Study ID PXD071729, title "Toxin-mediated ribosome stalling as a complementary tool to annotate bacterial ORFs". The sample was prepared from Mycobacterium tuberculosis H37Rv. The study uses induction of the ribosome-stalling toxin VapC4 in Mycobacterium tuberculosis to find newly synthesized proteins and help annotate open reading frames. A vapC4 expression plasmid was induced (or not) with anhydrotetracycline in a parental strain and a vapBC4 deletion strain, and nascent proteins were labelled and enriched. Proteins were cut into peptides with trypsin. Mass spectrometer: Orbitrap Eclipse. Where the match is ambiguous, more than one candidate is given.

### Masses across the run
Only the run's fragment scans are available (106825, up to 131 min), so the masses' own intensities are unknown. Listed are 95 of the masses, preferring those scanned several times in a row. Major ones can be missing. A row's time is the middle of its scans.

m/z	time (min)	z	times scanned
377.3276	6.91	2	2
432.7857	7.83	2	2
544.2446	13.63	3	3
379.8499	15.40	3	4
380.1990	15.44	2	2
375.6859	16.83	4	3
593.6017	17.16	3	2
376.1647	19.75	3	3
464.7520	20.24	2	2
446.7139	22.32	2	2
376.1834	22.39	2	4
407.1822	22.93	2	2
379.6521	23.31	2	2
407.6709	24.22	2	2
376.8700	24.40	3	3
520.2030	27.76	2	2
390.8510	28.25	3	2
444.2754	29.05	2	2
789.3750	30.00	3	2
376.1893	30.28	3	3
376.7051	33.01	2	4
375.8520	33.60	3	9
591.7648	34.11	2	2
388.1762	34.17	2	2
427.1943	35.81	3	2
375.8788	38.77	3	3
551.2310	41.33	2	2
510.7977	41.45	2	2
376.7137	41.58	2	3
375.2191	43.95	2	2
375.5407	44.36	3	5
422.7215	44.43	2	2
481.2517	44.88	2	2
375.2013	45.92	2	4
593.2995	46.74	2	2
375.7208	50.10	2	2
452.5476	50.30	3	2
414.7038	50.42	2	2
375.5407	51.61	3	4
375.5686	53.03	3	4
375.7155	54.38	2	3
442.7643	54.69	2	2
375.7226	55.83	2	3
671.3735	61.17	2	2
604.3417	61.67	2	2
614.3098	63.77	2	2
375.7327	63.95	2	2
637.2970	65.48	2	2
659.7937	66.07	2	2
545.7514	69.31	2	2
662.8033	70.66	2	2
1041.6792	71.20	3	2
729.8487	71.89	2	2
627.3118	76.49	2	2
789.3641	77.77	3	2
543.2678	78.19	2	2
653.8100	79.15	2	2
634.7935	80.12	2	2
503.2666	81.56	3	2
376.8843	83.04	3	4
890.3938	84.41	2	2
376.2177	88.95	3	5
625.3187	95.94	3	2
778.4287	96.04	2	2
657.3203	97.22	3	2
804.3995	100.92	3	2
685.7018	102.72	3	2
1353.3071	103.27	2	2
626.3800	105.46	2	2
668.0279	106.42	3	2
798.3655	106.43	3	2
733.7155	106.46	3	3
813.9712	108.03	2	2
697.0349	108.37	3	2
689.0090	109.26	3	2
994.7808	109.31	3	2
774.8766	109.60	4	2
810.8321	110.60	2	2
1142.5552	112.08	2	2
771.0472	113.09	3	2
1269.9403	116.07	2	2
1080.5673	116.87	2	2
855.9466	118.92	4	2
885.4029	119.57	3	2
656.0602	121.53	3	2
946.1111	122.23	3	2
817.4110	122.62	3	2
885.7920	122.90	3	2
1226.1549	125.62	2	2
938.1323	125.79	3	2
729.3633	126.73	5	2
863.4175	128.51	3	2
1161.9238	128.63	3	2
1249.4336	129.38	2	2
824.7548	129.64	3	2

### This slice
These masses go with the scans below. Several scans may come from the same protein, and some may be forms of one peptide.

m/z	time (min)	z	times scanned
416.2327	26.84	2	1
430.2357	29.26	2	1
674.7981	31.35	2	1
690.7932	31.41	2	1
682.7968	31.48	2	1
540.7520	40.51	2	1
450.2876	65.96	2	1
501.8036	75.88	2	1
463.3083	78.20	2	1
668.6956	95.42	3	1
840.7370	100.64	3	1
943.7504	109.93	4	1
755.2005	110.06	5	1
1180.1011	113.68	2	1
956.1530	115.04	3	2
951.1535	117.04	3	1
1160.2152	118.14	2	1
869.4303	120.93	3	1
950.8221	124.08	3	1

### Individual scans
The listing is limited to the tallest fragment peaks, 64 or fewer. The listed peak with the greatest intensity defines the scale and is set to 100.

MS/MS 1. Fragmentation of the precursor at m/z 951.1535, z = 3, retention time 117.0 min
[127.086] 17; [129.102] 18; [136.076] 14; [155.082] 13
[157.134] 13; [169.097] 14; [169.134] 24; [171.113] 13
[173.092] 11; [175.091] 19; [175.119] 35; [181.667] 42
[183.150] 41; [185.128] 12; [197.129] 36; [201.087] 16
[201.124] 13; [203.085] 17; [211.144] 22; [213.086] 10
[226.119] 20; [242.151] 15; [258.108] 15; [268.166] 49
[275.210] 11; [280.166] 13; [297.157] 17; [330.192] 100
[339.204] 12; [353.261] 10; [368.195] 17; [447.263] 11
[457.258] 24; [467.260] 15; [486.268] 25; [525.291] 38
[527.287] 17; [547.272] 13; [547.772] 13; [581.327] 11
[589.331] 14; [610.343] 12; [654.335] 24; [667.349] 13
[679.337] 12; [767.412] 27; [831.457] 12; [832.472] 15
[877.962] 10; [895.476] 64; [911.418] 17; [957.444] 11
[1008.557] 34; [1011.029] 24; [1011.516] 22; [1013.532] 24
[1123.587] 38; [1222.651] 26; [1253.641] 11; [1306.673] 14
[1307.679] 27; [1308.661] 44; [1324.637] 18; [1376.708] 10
Matched peaks:
175.091	a2
175.119	y1
203.085	b2
242.151	internal LGA
268.166	internal PGL
525.291	y4
581.327	internal PGLLAE
654.335	y5
767.412	y6
895.476	y8
1008.557	y9
1011.029	y19 2+
1123.587	y10
1222.651	y11
Leading candidate: AMTPISQTPGLLAEAM(ox)VDLGAIEHNVR at M+1, probability 0.80; else AMTPISQ(deam)TPGLLAEAM(ox)VDLGAIEHNVR, probability 0.05
From: Alanine racemase (alr, A0A045I818)

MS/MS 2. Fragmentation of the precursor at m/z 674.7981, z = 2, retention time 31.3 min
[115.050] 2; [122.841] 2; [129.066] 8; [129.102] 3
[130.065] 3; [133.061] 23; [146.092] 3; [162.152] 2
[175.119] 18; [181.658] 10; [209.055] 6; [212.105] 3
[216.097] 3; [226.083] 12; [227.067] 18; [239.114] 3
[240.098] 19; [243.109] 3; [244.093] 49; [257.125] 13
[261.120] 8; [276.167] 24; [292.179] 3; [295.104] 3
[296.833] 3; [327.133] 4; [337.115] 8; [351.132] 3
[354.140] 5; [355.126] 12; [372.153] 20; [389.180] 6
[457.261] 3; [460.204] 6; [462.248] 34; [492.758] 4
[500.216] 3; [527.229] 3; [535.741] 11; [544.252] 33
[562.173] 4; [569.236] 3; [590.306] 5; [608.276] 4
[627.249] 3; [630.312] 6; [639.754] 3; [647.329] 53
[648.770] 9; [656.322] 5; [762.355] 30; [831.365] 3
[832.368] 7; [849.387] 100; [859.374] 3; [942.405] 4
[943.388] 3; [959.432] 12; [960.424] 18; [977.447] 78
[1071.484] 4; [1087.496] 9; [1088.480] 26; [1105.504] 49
Matched peaks:
175.119	y1
216.097	a2
226.083	b2-H2O
227.067	b2-NH3
244.093	b2
257.125	internal QQ
276.167	y2
354.140	b3-H2O
355.126	b3-NH3
372.153	b3
462.248	y3
500.216	b4
544.252	y9-H2O 2+
569.236	b5-H2O
590.306	y4
608.276	y10-H2O 2+
647.329	y5
762.355	y6
832.368	y7-NH3
849.387	y7
959.432	y8-H2O
960.424	y8-NH3
977.447	y8
1087.496	y9-H2O
1088.480	y9-NH3
1105.504	y9
Leading candidate: DQQQSDGQWTR, probability 0.99
From: Protein Rv2993c (Rv2993c, I6Y276)

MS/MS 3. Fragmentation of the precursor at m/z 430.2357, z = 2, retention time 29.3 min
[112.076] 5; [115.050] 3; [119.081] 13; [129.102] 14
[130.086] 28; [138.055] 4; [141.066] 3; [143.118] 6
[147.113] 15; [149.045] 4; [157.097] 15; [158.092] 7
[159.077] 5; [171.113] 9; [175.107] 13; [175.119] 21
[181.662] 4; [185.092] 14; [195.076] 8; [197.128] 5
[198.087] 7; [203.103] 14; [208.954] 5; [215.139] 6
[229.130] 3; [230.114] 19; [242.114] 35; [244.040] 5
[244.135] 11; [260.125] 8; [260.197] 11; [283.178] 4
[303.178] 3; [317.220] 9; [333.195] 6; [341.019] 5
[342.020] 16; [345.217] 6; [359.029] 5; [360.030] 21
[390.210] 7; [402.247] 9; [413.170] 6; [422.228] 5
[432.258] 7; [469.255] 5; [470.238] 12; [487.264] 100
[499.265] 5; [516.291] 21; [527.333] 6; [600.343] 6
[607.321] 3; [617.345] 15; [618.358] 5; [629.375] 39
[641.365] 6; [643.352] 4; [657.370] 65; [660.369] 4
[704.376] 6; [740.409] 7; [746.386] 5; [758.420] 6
Matched peaks:
141.066	internal TG-H2O
143.118	internal GL-CO
158.092	y1-NH3
159.077	internal TG
171.113	internal GL
175.107	a2
175.119	y1
185.092	b2-H2O
203.103	b2
242.114	b3-H2O
244.135	y4 2+
260.125	b3
303.178	y2
390.210	y3
469.255	y4-H2O
470.238	y4-NH3
487.264	y4
600.343	y5
657.370	y6
740.409	y7-H2O
758.420	y7
Leading candidate: TTGLPSQR, probability 0.99
From: Ribosome maturation factor RimP (rimP, P9WH17)

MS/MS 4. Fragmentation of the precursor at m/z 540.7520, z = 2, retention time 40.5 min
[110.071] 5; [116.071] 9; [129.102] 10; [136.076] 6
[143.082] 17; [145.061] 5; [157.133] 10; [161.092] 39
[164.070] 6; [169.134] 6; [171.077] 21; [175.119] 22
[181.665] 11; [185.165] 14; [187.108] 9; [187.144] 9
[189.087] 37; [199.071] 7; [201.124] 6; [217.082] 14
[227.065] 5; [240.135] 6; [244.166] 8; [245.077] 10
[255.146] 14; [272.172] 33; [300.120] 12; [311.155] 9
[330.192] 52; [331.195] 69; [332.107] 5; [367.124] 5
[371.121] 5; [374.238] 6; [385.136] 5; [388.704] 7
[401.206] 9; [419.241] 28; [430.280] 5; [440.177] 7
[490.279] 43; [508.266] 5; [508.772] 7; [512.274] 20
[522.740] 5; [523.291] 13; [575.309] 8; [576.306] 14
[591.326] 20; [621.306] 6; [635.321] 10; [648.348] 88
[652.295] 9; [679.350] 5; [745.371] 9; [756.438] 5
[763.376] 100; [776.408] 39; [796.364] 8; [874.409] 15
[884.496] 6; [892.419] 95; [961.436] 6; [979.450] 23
Matched peaks:
161.092	a2
171.077	b2-H2O
175.119	y1
189.087	b2
199.071	internal SE-H2O
217.082	internal SE
227.065	internal ED-H2O
245.077	internal ED
255.146	y2-NH3
272.172	y2
300.120	b3-H2O
332.107	internal SED
419.241	y3
490.279	y4
591.326	y5
648.348	y6
745.371	y7-H2O
763.376	y7
874.409	y8-H2O
892.419	y8
961.436	y9-H2O
979.450	y9
Leading candidate: TSEDGTAFPR, probability 0.99
From: Putative S-adenosyl-L-methionine-dependent methyltransferase Rv1896c (Rv1896c, P9WFH7)

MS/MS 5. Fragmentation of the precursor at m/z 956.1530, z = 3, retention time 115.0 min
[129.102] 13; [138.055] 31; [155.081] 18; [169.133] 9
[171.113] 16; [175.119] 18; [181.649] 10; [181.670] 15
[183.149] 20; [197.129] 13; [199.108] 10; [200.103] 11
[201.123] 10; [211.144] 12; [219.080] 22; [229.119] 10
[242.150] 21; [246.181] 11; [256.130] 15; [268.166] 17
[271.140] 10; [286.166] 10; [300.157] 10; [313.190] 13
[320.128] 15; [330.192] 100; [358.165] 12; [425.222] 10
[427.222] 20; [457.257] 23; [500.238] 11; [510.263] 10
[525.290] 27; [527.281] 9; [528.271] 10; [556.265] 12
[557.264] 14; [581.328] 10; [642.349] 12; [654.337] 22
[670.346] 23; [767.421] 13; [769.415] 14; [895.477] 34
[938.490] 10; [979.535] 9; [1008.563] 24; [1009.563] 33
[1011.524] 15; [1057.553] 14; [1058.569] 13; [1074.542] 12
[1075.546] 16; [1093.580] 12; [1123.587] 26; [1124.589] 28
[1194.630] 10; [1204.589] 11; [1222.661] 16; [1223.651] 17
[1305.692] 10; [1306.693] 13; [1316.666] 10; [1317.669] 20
Matched peaks:
155.081	b2-CH4SO
175.119	y1
219.080	b2
242.150	internal LGA
256.130	b3-CH4SO
268.166	internal PGL
320.128	b3
525.290	y4
527.281	internal PISQT
581.328	internal PGLLAE
654.337	y5
767.421	y6
895.477	y8
1008.563	y9
1123.587	y10
1124.589	y10 iso1
1222.661	y11
1305.692	y12-CH4SO
1306.693	y12-CH4SO iso1
Leading candidate: AM(ox)TPISQTPGLLAEAM(ox)VDLGAIEHNVR, probability 0.90
From: Alanine racemase (alr, A0A045I818)

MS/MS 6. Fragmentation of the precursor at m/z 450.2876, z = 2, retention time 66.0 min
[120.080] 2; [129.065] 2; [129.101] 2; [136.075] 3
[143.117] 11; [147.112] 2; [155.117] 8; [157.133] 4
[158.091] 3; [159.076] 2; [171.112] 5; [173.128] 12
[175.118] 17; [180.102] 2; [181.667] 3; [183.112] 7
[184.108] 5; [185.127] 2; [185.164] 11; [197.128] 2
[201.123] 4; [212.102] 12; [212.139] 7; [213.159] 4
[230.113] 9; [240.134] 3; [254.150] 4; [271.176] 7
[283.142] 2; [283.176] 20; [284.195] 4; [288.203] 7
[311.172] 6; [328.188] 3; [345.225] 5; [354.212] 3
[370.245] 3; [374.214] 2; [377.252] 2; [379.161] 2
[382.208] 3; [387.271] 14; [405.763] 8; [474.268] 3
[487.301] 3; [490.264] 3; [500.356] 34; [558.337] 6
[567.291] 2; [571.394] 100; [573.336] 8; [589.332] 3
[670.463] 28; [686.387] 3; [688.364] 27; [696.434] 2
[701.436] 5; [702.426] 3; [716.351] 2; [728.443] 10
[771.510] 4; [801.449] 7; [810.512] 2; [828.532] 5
Matched peaks:
129.065	b2
157.133	internal AL-CO
158.091	y1-NH3
159.076	internal GT
173.128	internal TV-CO
175.118	y1
183.112	internal TV-H2O
185.127	internal AL
185.164	internal LV-CO
201.123	internal TV
212.102	b3-H2O
213.159	internal LV
230.113	b3
271.176	y2-NH3
284.195	internal VAL
288.203	y2
311.172	b4-H2O
370.245	y3-NH3
377.252	y7-H2O 2+
382.208	b5-H2O
387.271	y3
405.763	y8-H2O 2+
500.356	y4
571.394	y5
670.463	y6
771.510	y7
810.512	y8-H2O
828.532	y8
Leading candidate: AGTVALVIR, probability 0.99
From: Ribosome maturation factor RimP (rimP, P9WH17)
Looks chimeric with: GIGLAIAQR, charge 2, m/z 449.78; its peaks: b2 171.112, y3 374.214, y4 487.301, y5 558.337, y7 728.443

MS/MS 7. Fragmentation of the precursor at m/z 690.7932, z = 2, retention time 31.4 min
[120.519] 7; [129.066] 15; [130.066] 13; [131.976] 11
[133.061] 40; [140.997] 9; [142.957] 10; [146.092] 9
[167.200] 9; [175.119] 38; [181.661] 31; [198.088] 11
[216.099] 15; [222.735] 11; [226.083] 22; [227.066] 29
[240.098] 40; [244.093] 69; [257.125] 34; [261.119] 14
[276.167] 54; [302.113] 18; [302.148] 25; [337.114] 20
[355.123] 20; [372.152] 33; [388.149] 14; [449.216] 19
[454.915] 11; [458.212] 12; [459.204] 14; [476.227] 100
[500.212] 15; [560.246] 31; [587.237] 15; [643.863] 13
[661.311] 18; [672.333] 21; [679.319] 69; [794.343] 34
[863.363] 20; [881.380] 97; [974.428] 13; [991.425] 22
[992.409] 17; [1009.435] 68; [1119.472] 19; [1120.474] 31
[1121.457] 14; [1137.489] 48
Relative to scan 2, the neutral mass is about 31.99 Da heavier. The peaks in common include that scan's b2, b3, b4, y1 and y2. Moved by the same mass: that scan's y5 to 679.319, y6 to 794.343, y7 to 881.380, y8 to 1009.435, y9 to 1137.489.
Matched peaks:
175.119	y1
216.099	a2
226.083	b2-H2O
227.066	b2-NH3
244.093	b2
257.125	internal QQ
276.167	y2
355.123	b3-NH3
372.152	b3
388.149	internal QSDG
476.227	y3-H2O
500.212	b4
560.246	y9-H2O 2+
587.237	b5
661.311	y5-H2O
679.319	y5
794.343	y6
863.363	y7-H2O
881.380	y7
991.425	y8-H2O
992.409	y8-NH3
1009.435	y8
1119.472	y9-H2O
1120.474	y9-NH3
1137.489	y9
Leading candidate: DQQQSDGQW(diox)TR, probability 0.85
From: Protein Rv2993c (Rv2993c, I6Y276)

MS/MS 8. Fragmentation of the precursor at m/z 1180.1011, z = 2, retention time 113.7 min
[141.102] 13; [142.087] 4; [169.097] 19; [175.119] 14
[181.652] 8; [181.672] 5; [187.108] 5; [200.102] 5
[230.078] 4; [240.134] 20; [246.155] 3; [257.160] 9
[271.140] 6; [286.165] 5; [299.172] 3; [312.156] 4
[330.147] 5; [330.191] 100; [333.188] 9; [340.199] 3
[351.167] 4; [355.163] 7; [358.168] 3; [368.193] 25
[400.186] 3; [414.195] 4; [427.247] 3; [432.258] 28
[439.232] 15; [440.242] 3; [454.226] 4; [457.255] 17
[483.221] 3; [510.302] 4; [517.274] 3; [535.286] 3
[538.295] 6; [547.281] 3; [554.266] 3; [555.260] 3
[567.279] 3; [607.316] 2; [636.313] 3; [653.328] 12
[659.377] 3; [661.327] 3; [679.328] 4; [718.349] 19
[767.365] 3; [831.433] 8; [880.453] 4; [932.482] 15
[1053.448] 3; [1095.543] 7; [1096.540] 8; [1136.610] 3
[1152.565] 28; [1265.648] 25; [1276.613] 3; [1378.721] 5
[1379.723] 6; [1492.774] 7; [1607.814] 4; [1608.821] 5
Matched peaks:
175.119	y1
187.108	a2
240.134	internal PAA
246.155	y2
271.140	internal AAQ
299.172	internal QAV
312.156	b3
333.188	y3
368.193	internal PAAQ
400.186	internal AVDN
414.195	internal QAVD
432.258	y4
439.232	internal PAAQA
454.226	b5
538.295	internal PAAQAV
547.281	y5
653.328	b7
661.327	y6
718.349	y7
831.433	y8
880.453	y17-H2O 2+
932.482	y9
1095.543	y10
1096.540	y10 iso1
1152.565	y11
1265.648	y12
1378.721	y13
1379.723	y13 iso1
1492.774	y14
1607.814	y15
1608.821	y15 iso1
Leading candidate: DVPAAQAVDNILGYTIGNDVSAR, probability 0.99
From: Protein Rv2993c (Rv2993c, I6Y276)

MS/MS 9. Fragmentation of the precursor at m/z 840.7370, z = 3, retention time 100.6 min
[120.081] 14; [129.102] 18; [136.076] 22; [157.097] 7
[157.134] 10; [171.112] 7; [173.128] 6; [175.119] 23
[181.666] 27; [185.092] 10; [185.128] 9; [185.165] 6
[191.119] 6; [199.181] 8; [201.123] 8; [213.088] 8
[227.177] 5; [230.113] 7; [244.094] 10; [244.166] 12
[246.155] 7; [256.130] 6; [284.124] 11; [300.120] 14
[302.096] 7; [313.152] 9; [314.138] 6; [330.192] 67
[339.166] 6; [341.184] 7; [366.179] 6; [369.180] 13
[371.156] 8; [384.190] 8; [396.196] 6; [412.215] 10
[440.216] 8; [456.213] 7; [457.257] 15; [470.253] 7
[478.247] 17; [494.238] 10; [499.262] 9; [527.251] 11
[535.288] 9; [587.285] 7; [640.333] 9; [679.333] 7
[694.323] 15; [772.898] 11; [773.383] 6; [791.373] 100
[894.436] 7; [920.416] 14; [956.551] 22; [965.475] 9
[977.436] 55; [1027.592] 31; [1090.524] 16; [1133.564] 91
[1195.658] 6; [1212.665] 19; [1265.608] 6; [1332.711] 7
Matched peaks:
120.081	Imm-F
157.134	a2
175.119	y1
185.128	b2
244.166	a3
246.155	y2
256.130	internal ASP
284.124	internal GEP
300.120	internal SPD
302.096	internal DGE
314.138	internal EPS
369.180	internal PDGV
371.156	internal ASPD
396.196	y7 2+
440.216	internal PDGVA
478.247	y4
587.285	internal PDGVAF
640.333	b7
694.323	y6
791.373	y7
920.416	y8
977.436	y9
1090.524	y10
Leading candidate: IASPDGVAFASIDGELGEPSEMTAR, probability 0.90
From: Protein Rv2993c (Rv2993c, I6Y276)
Looks chimeric with: GATTALVYLSPDAKPAATGLESTMR, charge 3, m/z 841.11; its peaks: b3 230.113, y4 494.238, y8 894.436, y9 965.475, y11 1133.564

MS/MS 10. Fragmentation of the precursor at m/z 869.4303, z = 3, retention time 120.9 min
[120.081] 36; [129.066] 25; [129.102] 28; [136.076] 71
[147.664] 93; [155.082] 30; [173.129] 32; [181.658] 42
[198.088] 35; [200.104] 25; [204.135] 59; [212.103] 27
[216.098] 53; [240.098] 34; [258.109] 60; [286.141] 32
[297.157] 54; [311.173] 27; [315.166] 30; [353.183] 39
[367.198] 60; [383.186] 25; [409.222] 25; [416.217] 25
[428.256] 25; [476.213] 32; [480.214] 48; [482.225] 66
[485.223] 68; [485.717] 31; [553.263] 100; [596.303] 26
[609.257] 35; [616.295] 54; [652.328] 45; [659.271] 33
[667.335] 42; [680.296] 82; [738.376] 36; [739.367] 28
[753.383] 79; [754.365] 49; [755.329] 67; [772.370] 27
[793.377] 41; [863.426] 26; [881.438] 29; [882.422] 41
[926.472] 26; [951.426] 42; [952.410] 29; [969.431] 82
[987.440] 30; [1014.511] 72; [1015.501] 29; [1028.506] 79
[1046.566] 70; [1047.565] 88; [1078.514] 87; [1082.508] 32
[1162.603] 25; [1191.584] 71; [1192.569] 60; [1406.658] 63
Matched peaks: no ion series assigned
Leading candidate: unidentified

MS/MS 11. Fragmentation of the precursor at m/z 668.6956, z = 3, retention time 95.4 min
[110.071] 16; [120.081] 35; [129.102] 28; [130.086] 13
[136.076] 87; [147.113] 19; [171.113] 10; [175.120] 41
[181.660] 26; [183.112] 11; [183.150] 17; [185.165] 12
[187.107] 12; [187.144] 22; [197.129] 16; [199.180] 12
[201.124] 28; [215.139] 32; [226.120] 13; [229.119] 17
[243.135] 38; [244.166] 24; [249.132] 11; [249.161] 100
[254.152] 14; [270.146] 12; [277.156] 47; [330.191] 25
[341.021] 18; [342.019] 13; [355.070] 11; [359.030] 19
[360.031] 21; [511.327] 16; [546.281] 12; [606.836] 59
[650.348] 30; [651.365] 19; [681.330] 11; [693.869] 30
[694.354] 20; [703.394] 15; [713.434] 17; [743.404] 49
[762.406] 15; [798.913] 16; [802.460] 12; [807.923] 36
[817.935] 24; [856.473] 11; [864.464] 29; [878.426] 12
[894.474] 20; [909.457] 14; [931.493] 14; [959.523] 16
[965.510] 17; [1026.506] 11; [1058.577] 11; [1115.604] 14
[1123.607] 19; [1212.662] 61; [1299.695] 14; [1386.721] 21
Matched peaks:
129.102	y1-H2O
130.086	y1-NH3
136.076	Imm-Y
147.113	y1
187.107	internal VS
187.144	internal LT-CO
197.129	internal LT-H2O
201.124	internal EV-CO
215.139	internal LT
229.119	internal EV
243.135	internal LE
249.161	a2
254.152	internal PGV
277.156	b2
606.836	y11 2+
650.348	y12 2+
693.869	y13 2+
743.404	y14 2+
762.406	b14-NH3 2+
798.913	y15-H2O 2+
807.923	y15 2+
864.464	y16 2+
959.523	y8
1058.577	y9
1115.604	y10
1212.662	y11
1299.695	y12
1386.721	y13
Leading candidate: YLLEVSSPGVERPLTSEK, probability 0.99
From: Ribosome maturation factor RimP (rimP, P9WH17)

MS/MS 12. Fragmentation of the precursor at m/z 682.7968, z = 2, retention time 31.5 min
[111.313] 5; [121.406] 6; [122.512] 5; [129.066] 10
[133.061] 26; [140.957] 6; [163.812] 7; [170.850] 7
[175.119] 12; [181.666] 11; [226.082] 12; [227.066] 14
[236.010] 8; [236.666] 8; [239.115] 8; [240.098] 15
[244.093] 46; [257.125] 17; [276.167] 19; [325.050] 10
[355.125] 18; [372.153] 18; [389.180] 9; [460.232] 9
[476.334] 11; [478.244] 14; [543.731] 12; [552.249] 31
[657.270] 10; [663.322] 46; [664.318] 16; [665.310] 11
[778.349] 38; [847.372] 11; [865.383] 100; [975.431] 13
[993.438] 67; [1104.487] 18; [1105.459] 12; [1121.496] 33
Compared with scan 2, this peptide measures about 16.00 Da heavier. Recurring here: that scan's b2, b3, y1 and y2. Shifted by that mass: that scan's y3 to 478.244, y5 to 663.322, y6 to 778.349, y7 to 865.383, y8 to 993.438.
Matched peaks:
175.119	y1
226.082	b2-H2O
227.066	b2-NH3
244.093	b2
257.125	internal QQ
276.167	y2
355.125	b3-NH3
372.153	b3
460.232	y3-H2O
478.244	y3
552.249	y9-H2O 2+
663.322	y5
778.349	y6
847.372	y7-H2O
865.383	y7
975.431	y8-H2O
993.438	y8
1121.496	y9
Leading candidate: DQQQSDGQW(ox)TR, probability 0.90
From: Protein Rv2993c (Rv2993c, I6Y276)

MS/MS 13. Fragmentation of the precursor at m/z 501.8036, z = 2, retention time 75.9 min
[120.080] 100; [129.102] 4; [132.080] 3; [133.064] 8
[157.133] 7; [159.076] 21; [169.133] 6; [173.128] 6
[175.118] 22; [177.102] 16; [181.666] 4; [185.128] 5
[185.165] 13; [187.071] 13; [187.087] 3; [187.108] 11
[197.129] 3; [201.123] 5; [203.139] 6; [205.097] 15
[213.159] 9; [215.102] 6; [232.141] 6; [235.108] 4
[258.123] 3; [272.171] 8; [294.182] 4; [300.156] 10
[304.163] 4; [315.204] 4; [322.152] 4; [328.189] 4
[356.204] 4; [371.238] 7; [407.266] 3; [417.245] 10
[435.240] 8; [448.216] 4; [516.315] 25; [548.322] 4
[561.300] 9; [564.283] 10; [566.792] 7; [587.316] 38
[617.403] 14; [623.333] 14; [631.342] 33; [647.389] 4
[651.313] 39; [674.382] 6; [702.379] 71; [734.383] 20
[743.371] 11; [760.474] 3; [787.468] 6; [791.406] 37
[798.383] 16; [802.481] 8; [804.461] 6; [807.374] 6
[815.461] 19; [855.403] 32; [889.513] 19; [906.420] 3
Matched peaks:
120.080	Imm-F
129.102	y1-H2O
173.128	a2
201.123	b2
294.182	y2
407.266	y3
617.403	y5
802.481	y7
889.513	y8
Leading candidate: ISGQPLLFK, probability 0.99
From: Ribonuclease VapC30 (vapC30, P9WF77)
Looks chimeric with: DAIADVLER, charge 2, m/z 501.27; its peaks: y1 175.118, b2 187.071, b3 300.156, y2 304.163, y3 417.245, y4 516.315, y5 631.342, y6 702.379, y7 815.461

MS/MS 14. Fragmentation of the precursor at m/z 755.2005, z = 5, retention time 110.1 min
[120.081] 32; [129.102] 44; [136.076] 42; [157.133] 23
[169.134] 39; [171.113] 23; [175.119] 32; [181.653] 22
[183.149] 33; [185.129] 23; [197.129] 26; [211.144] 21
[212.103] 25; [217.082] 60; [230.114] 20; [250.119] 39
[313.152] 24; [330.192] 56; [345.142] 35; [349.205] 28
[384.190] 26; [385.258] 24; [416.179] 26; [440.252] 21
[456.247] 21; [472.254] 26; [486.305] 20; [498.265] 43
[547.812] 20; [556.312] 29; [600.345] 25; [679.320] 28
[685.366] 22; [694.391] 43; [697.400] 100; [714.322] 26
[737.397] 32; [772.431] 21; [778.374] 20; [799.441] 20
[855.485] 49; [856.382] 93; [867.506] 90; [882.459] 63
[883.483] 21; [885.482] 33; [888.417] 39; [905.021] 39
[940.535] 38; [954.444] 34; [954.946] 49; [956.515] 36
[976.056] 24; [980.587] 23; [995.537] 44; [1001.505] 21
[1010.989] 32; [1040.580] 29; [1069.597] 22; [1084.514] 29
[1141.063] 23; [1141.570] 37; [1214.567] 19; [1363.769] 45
Matched peaks:
120.081	Imm-F
136.076	Imm-Y
175.119	y1
250.119	a2
313.152	internal PNT
349.205	y6 2+
384.190	internal PNTA
385.258	y3
486.305	y4
600.345	y5
697.400	y6
714.322	b6
737.397	y7-NH3
856.382	b16 2+
867.506	y8
954.444	b18 2+
954.946	b18 2+ iso1
980.587	y9
1010.989	b19 2+
1084.514	b20 2+
1141.063	b21 2+
1141.570	b21 2+ iso1
1363.769	y13
Leading candidate: NYADHIAEM(ox)GGRPPADPVIFLKPNTAIIGPNTPIR, probability 0.90
From: Protein Rv2993c (Rv2993c, I6Y276)

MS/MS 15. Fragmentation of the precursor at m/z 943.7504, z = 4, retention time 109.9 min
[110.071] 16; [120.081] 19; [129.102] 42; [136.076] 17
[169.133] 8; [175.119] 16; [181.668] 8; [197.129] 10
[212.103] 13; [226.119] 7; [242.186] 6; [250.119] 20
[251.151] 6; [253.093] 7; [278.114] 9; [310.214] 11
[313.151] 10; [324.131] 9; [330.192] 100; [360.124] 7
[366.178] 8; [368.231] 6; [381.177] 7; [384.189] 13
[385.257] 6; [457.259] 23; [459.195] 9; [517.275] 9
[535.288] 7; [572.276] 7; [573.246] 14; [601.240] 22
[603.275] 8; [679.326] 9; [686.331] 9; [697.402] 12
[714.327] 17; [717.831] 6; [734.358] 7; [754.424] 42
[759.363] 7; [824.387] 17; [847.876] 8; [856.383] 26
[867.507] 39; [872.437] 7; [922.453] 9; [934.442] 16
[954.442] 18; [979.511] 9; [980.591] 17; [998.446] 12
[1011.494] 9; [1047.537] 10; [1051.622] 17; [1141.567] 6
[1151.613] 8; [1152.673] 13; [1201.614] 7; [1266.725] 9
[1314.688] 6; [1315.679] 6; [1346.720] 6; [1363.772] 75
The same neutral mass as scan 14, at another charge and at about the same time. Recurring here: scan 14's b16 2+, b18 2+, y1, y3, y6, y8, y9 and y13.
Matched peaks:
110.071	Imm-H
120.081	Imm-F
136.076	Imm-Y
169.133	internal PV-CO
175.119	y1
197.129	internal PV
212.103	internal PN
242.186	internal LK
250.119	a2
251.151	internal HI
253.093	internal DH
278.114	b2
310.214	internal PVI
313.151	internal PNT
324.131	internal ADH
366.178	internal DHI
368.231	y3-NH3
381.177	internal PPAD
384.189	internal PNTA
385.257	y3
573.246	a5
601.240	b5
686.331	a6
697.402	y6
714.327	b6
754.424	y7
847.876	b16-NH3 2+
856.383	b16 2+
867.507	y8
954.442	b18 2+
980.591	y9
1051.622	y10
1152.673	y11
1266.725	y12
1363.772	y13
Leading candidate: NYADHIAEM(ox)GGRPPADPVIFLKPNTAIIGPNTPIR, probability 0.90
From: Protein Rv2993c (Rv2993c, I6Y276)

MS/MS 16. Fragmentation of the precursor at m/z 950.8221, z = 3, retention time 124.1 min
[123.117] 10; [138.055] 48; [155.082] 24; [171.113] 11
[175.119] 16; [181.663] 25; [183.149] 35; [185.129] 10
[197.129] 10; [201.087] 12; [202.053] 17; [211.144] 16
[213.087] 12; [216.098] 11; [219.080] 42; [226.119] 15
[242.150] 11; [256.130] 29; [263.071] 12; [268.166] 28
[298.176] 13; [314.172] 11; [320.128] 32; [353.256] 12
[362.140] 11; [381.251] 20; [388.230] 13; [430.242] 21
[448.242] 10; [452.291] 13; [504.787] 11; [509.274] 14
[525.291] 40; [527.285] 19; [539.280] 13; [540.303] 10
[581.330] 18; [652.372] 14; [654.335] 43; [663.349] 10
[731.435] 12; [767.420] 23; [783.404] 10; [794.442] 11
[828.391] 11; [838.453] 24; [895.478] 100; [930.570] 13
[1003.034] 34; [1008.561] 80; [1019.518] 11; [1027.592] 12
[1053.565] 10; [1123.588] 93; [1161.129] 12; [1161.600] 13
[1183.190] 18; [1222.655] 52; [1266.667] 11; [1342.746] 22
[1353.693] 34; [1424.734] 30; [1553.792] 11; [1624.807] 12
Against scan 5, the neutral mass is about 15.99 Da lighter. The peaks in common include that scan's y1, y4, y5, y6, y8, y9, y10 and y11.
Matched peaks:
155.082	b2-CH4SO
171.113	internal GL
175.119	y1
183.149	internal PI-CO
185.129	internal LA
201.087	internal AE
211.144	internal PI
216.098	internal SQ
219.080	b2
242.150	internal LGA
256.130	b3-CH4SO
268.166	internal PGL
298.176	internal PIS
314.172	internal LAE
320.128	b3
381.251	internal PGLL
388.230	y3
448.242	y8 2+
452.291	internal PGLLA
504.787	y9 2+
525.291	y4
527.285	internal PISQT
581.330	internal PGLLAE
654.335	y5
767.420	y6
828.391	b8-H2O
838.453	y7
895.478	y8
1003.034	y19 2+
1008.561	y9
1053.565	y20 2+
1123.588	y10
1222.655	y11
1353.693	y12
1424.734	y13
1553.792	y14
1624.807	y15
Leading candidate: AM(ox)TPISQTPGLLAEAMVDLGAIEHNVR, probability 0.99
From: Alanine racemase (alr, A0A045I818)

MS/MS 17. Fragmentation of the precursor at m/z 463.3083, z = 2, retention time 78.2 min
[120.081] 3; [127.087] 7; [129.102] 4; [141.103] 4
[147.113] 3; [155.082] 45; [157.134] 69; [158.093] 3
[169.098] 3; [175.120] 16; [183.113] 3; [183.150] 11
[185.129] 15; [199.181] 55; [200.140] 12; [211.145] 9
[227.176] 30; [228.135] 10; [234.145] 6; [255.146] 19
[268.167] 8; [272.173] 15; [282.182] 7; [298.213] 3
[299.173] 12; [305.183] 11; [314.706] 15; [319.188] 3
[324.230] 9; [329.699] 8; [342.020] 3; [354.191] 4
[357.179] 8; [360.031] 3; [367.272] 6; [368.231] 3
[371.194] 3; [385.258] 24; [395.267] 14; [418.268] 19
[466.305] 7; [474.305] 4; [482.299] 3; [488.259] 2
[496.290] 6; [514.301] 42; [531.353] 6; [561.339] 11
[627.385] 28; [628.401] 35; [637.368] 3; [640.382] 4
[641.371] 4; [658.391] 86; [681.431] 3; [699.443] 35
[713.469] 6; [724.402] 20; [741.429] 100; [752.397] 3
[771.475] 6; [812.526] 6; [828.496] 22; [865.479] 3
Matched peaks:
129.102	y1-H2O
147.113	y1
199.181	a2
227.176	b2
234.145	y2
282.182	internal LAP
298.213	b3
305.183	y3
314.706	y6 2+
324.230	internal PIL
367.272	a4
395.267	b4
418.268	y4
482.299	internal PILAS
531.353	y5
628.401	y6
681.431	y7-H2O
699.443	y7
812.526	y8
Leading candidate: LLAPILASK, probability 0.99
From: Protein Rv2993c (Rv2993c, I6Y276)

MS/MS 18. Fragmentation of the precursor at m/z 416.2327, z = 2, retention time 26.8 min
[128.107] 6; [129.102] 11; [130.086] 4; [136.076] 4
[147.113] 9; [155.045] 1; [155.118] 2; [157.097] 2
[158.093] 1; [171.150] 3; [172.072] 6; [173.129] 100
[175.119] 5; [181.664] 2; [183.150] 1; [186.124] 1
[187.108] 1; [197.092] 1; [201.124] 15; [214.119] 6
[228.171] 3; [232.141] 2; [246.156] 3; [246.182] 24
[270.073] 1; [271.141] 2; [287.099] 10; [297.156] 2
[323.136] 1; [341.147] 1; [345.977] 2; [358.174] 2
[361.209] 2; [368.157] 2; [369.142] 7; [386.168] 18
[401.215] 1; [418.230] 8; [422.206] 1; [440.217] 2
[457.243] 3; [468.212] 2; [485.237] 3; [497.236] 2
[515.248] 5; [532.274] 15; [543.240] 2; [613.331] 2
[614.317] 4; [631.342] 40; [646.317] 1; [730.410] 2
Matched peaks:
129.102	y1-H2O
130.086	y1-NH3
147.113	y1
172.072	internal NG
173.129	a2
186.124	internal VN-CO
201.124	b2
214.119	internal VN
228.171	y2-H2O
246.182	y2
271.141	internal VNG
287.099	internal NGD
361.209	y3
386.168	internal VNGD
418.230	y4
515.248	y5-NH3
532.274	y5
613.331	y6-H2O
614.317	y6-NH3
631.342	y6
730.410	y7
Leading candidate: TVVNGDVK, probability 0.99
From: Protein Rv2993c (Rv2993c, I6Y276)

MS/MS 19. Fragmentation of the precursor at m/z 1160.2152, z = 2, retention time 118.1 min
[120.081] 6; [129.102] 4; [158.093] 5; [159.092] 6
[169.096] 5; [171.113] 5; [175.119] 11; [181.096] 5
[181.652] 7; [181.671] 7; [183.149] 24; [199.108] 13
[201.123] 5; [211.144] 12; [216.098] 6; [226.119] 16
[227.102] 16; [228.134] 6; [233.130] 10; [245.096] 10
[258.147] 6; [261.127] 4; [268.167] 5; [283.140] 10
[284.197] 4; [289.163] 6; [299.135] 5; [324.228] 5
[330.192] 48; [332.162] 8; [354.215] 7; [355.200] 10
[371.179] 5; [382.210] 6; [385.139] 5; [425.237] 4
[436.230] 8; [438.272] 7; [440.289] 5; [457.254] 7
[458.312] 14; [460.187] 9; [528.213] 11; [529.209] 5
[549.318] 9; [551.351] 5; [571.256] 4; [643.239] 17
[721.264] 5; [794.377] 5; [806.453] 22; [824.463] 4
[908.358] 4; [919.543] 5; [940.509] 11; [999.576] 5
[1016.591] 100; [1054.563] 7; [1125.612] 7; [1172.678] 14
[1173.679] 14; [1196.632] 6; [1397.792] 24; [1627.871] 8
Matched peaks: no ion series assigned
Leading candidate: unassigned
A peptide near this m/z would explain some peaks: YC(cam)TPM(ox)SQC(cam)PILAPEWDDPQGVPISGILFGGR, charge 3, m/z 1159.88; its peaks: y1 175.119, y3 289.163, y4 436.230, y5 549.318, y8 806.453, y10 1016.591, y12 1172.678, y14 1397.792

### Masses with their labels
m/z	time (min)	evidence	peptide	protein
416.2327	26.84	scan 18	TVVNGDVK	Rv2993c
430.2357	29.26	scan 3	TTGLPSQR	rimP
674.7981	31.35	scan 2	DQQQSDGQWTR	Rv2993c
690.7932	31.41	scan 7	DQQQSDGQW(diox)TR	Rv2993c
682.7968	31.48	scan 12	DQQQSDGQW(ox)TR	Rv2993c
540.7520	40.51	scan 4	TSEDGTAFPR	Rv1896c
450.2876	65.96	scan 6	AGTVALVIR	rimP
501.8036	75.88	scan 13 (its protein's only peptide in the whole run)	ISGQPLLFK	vapC30 (rests on one peptide)
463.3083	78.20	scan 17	LLAPILASK	Rv2993c
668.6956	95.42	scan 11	YLLEVSSPGVERPLTSEK	rimP
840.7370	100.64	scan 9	IASPDGVAFASIDGELGEPSEMTAR	Rv2993c
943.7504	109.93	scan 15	NYADHIAEM(ox)GGRPPADPVIFLKPNTAIIGPNTPIR	Rv2993c
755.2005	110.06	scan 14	NYADHIAEM(ox)GGRPPADPVIFLKPNTAIIGPNTPIR	Rv2993c
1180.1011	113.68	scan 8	DVPAAQAVDNILGYTIGNDVSAR	Rv2993c
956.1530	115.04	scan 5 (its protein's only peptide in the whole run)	AM(ox)TPISQTPGLLAEAM(ox)VDLGAIEHNVR	alr (rests on one peptide)
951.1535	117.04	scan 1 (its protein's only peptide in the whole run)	AMTPISQTPGLLAEAM(ox)VDLGAIEHNVR at M+1 (uncertain)	alr (rests on one peptide)
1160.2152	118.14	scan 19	unlabelled	-
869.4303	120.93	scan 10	unlabelled	-
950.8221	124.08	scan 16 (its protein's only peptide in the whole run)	AM(ox)TPISQTPGLLAEAMVDLGAIEHNVR	alr (rests on one peptide)

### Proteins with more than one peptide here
- Scans 2, 7, 8, 9, 12, 14, 15, 17 and 18: 6 peptides of Protein Rv2993c (Rv2993c, I6Y276). These scans cover residues 6-30, 54-62, 69-103, 127-160 and 190-197 of its 265 residues.
- Scans 3, 6 and 11: 3 peptides of Ribosome maturation factor RimP (rimP, P9WH17). These scans cover residues 2-9, 79-96 and 125-133 of its 183 residues.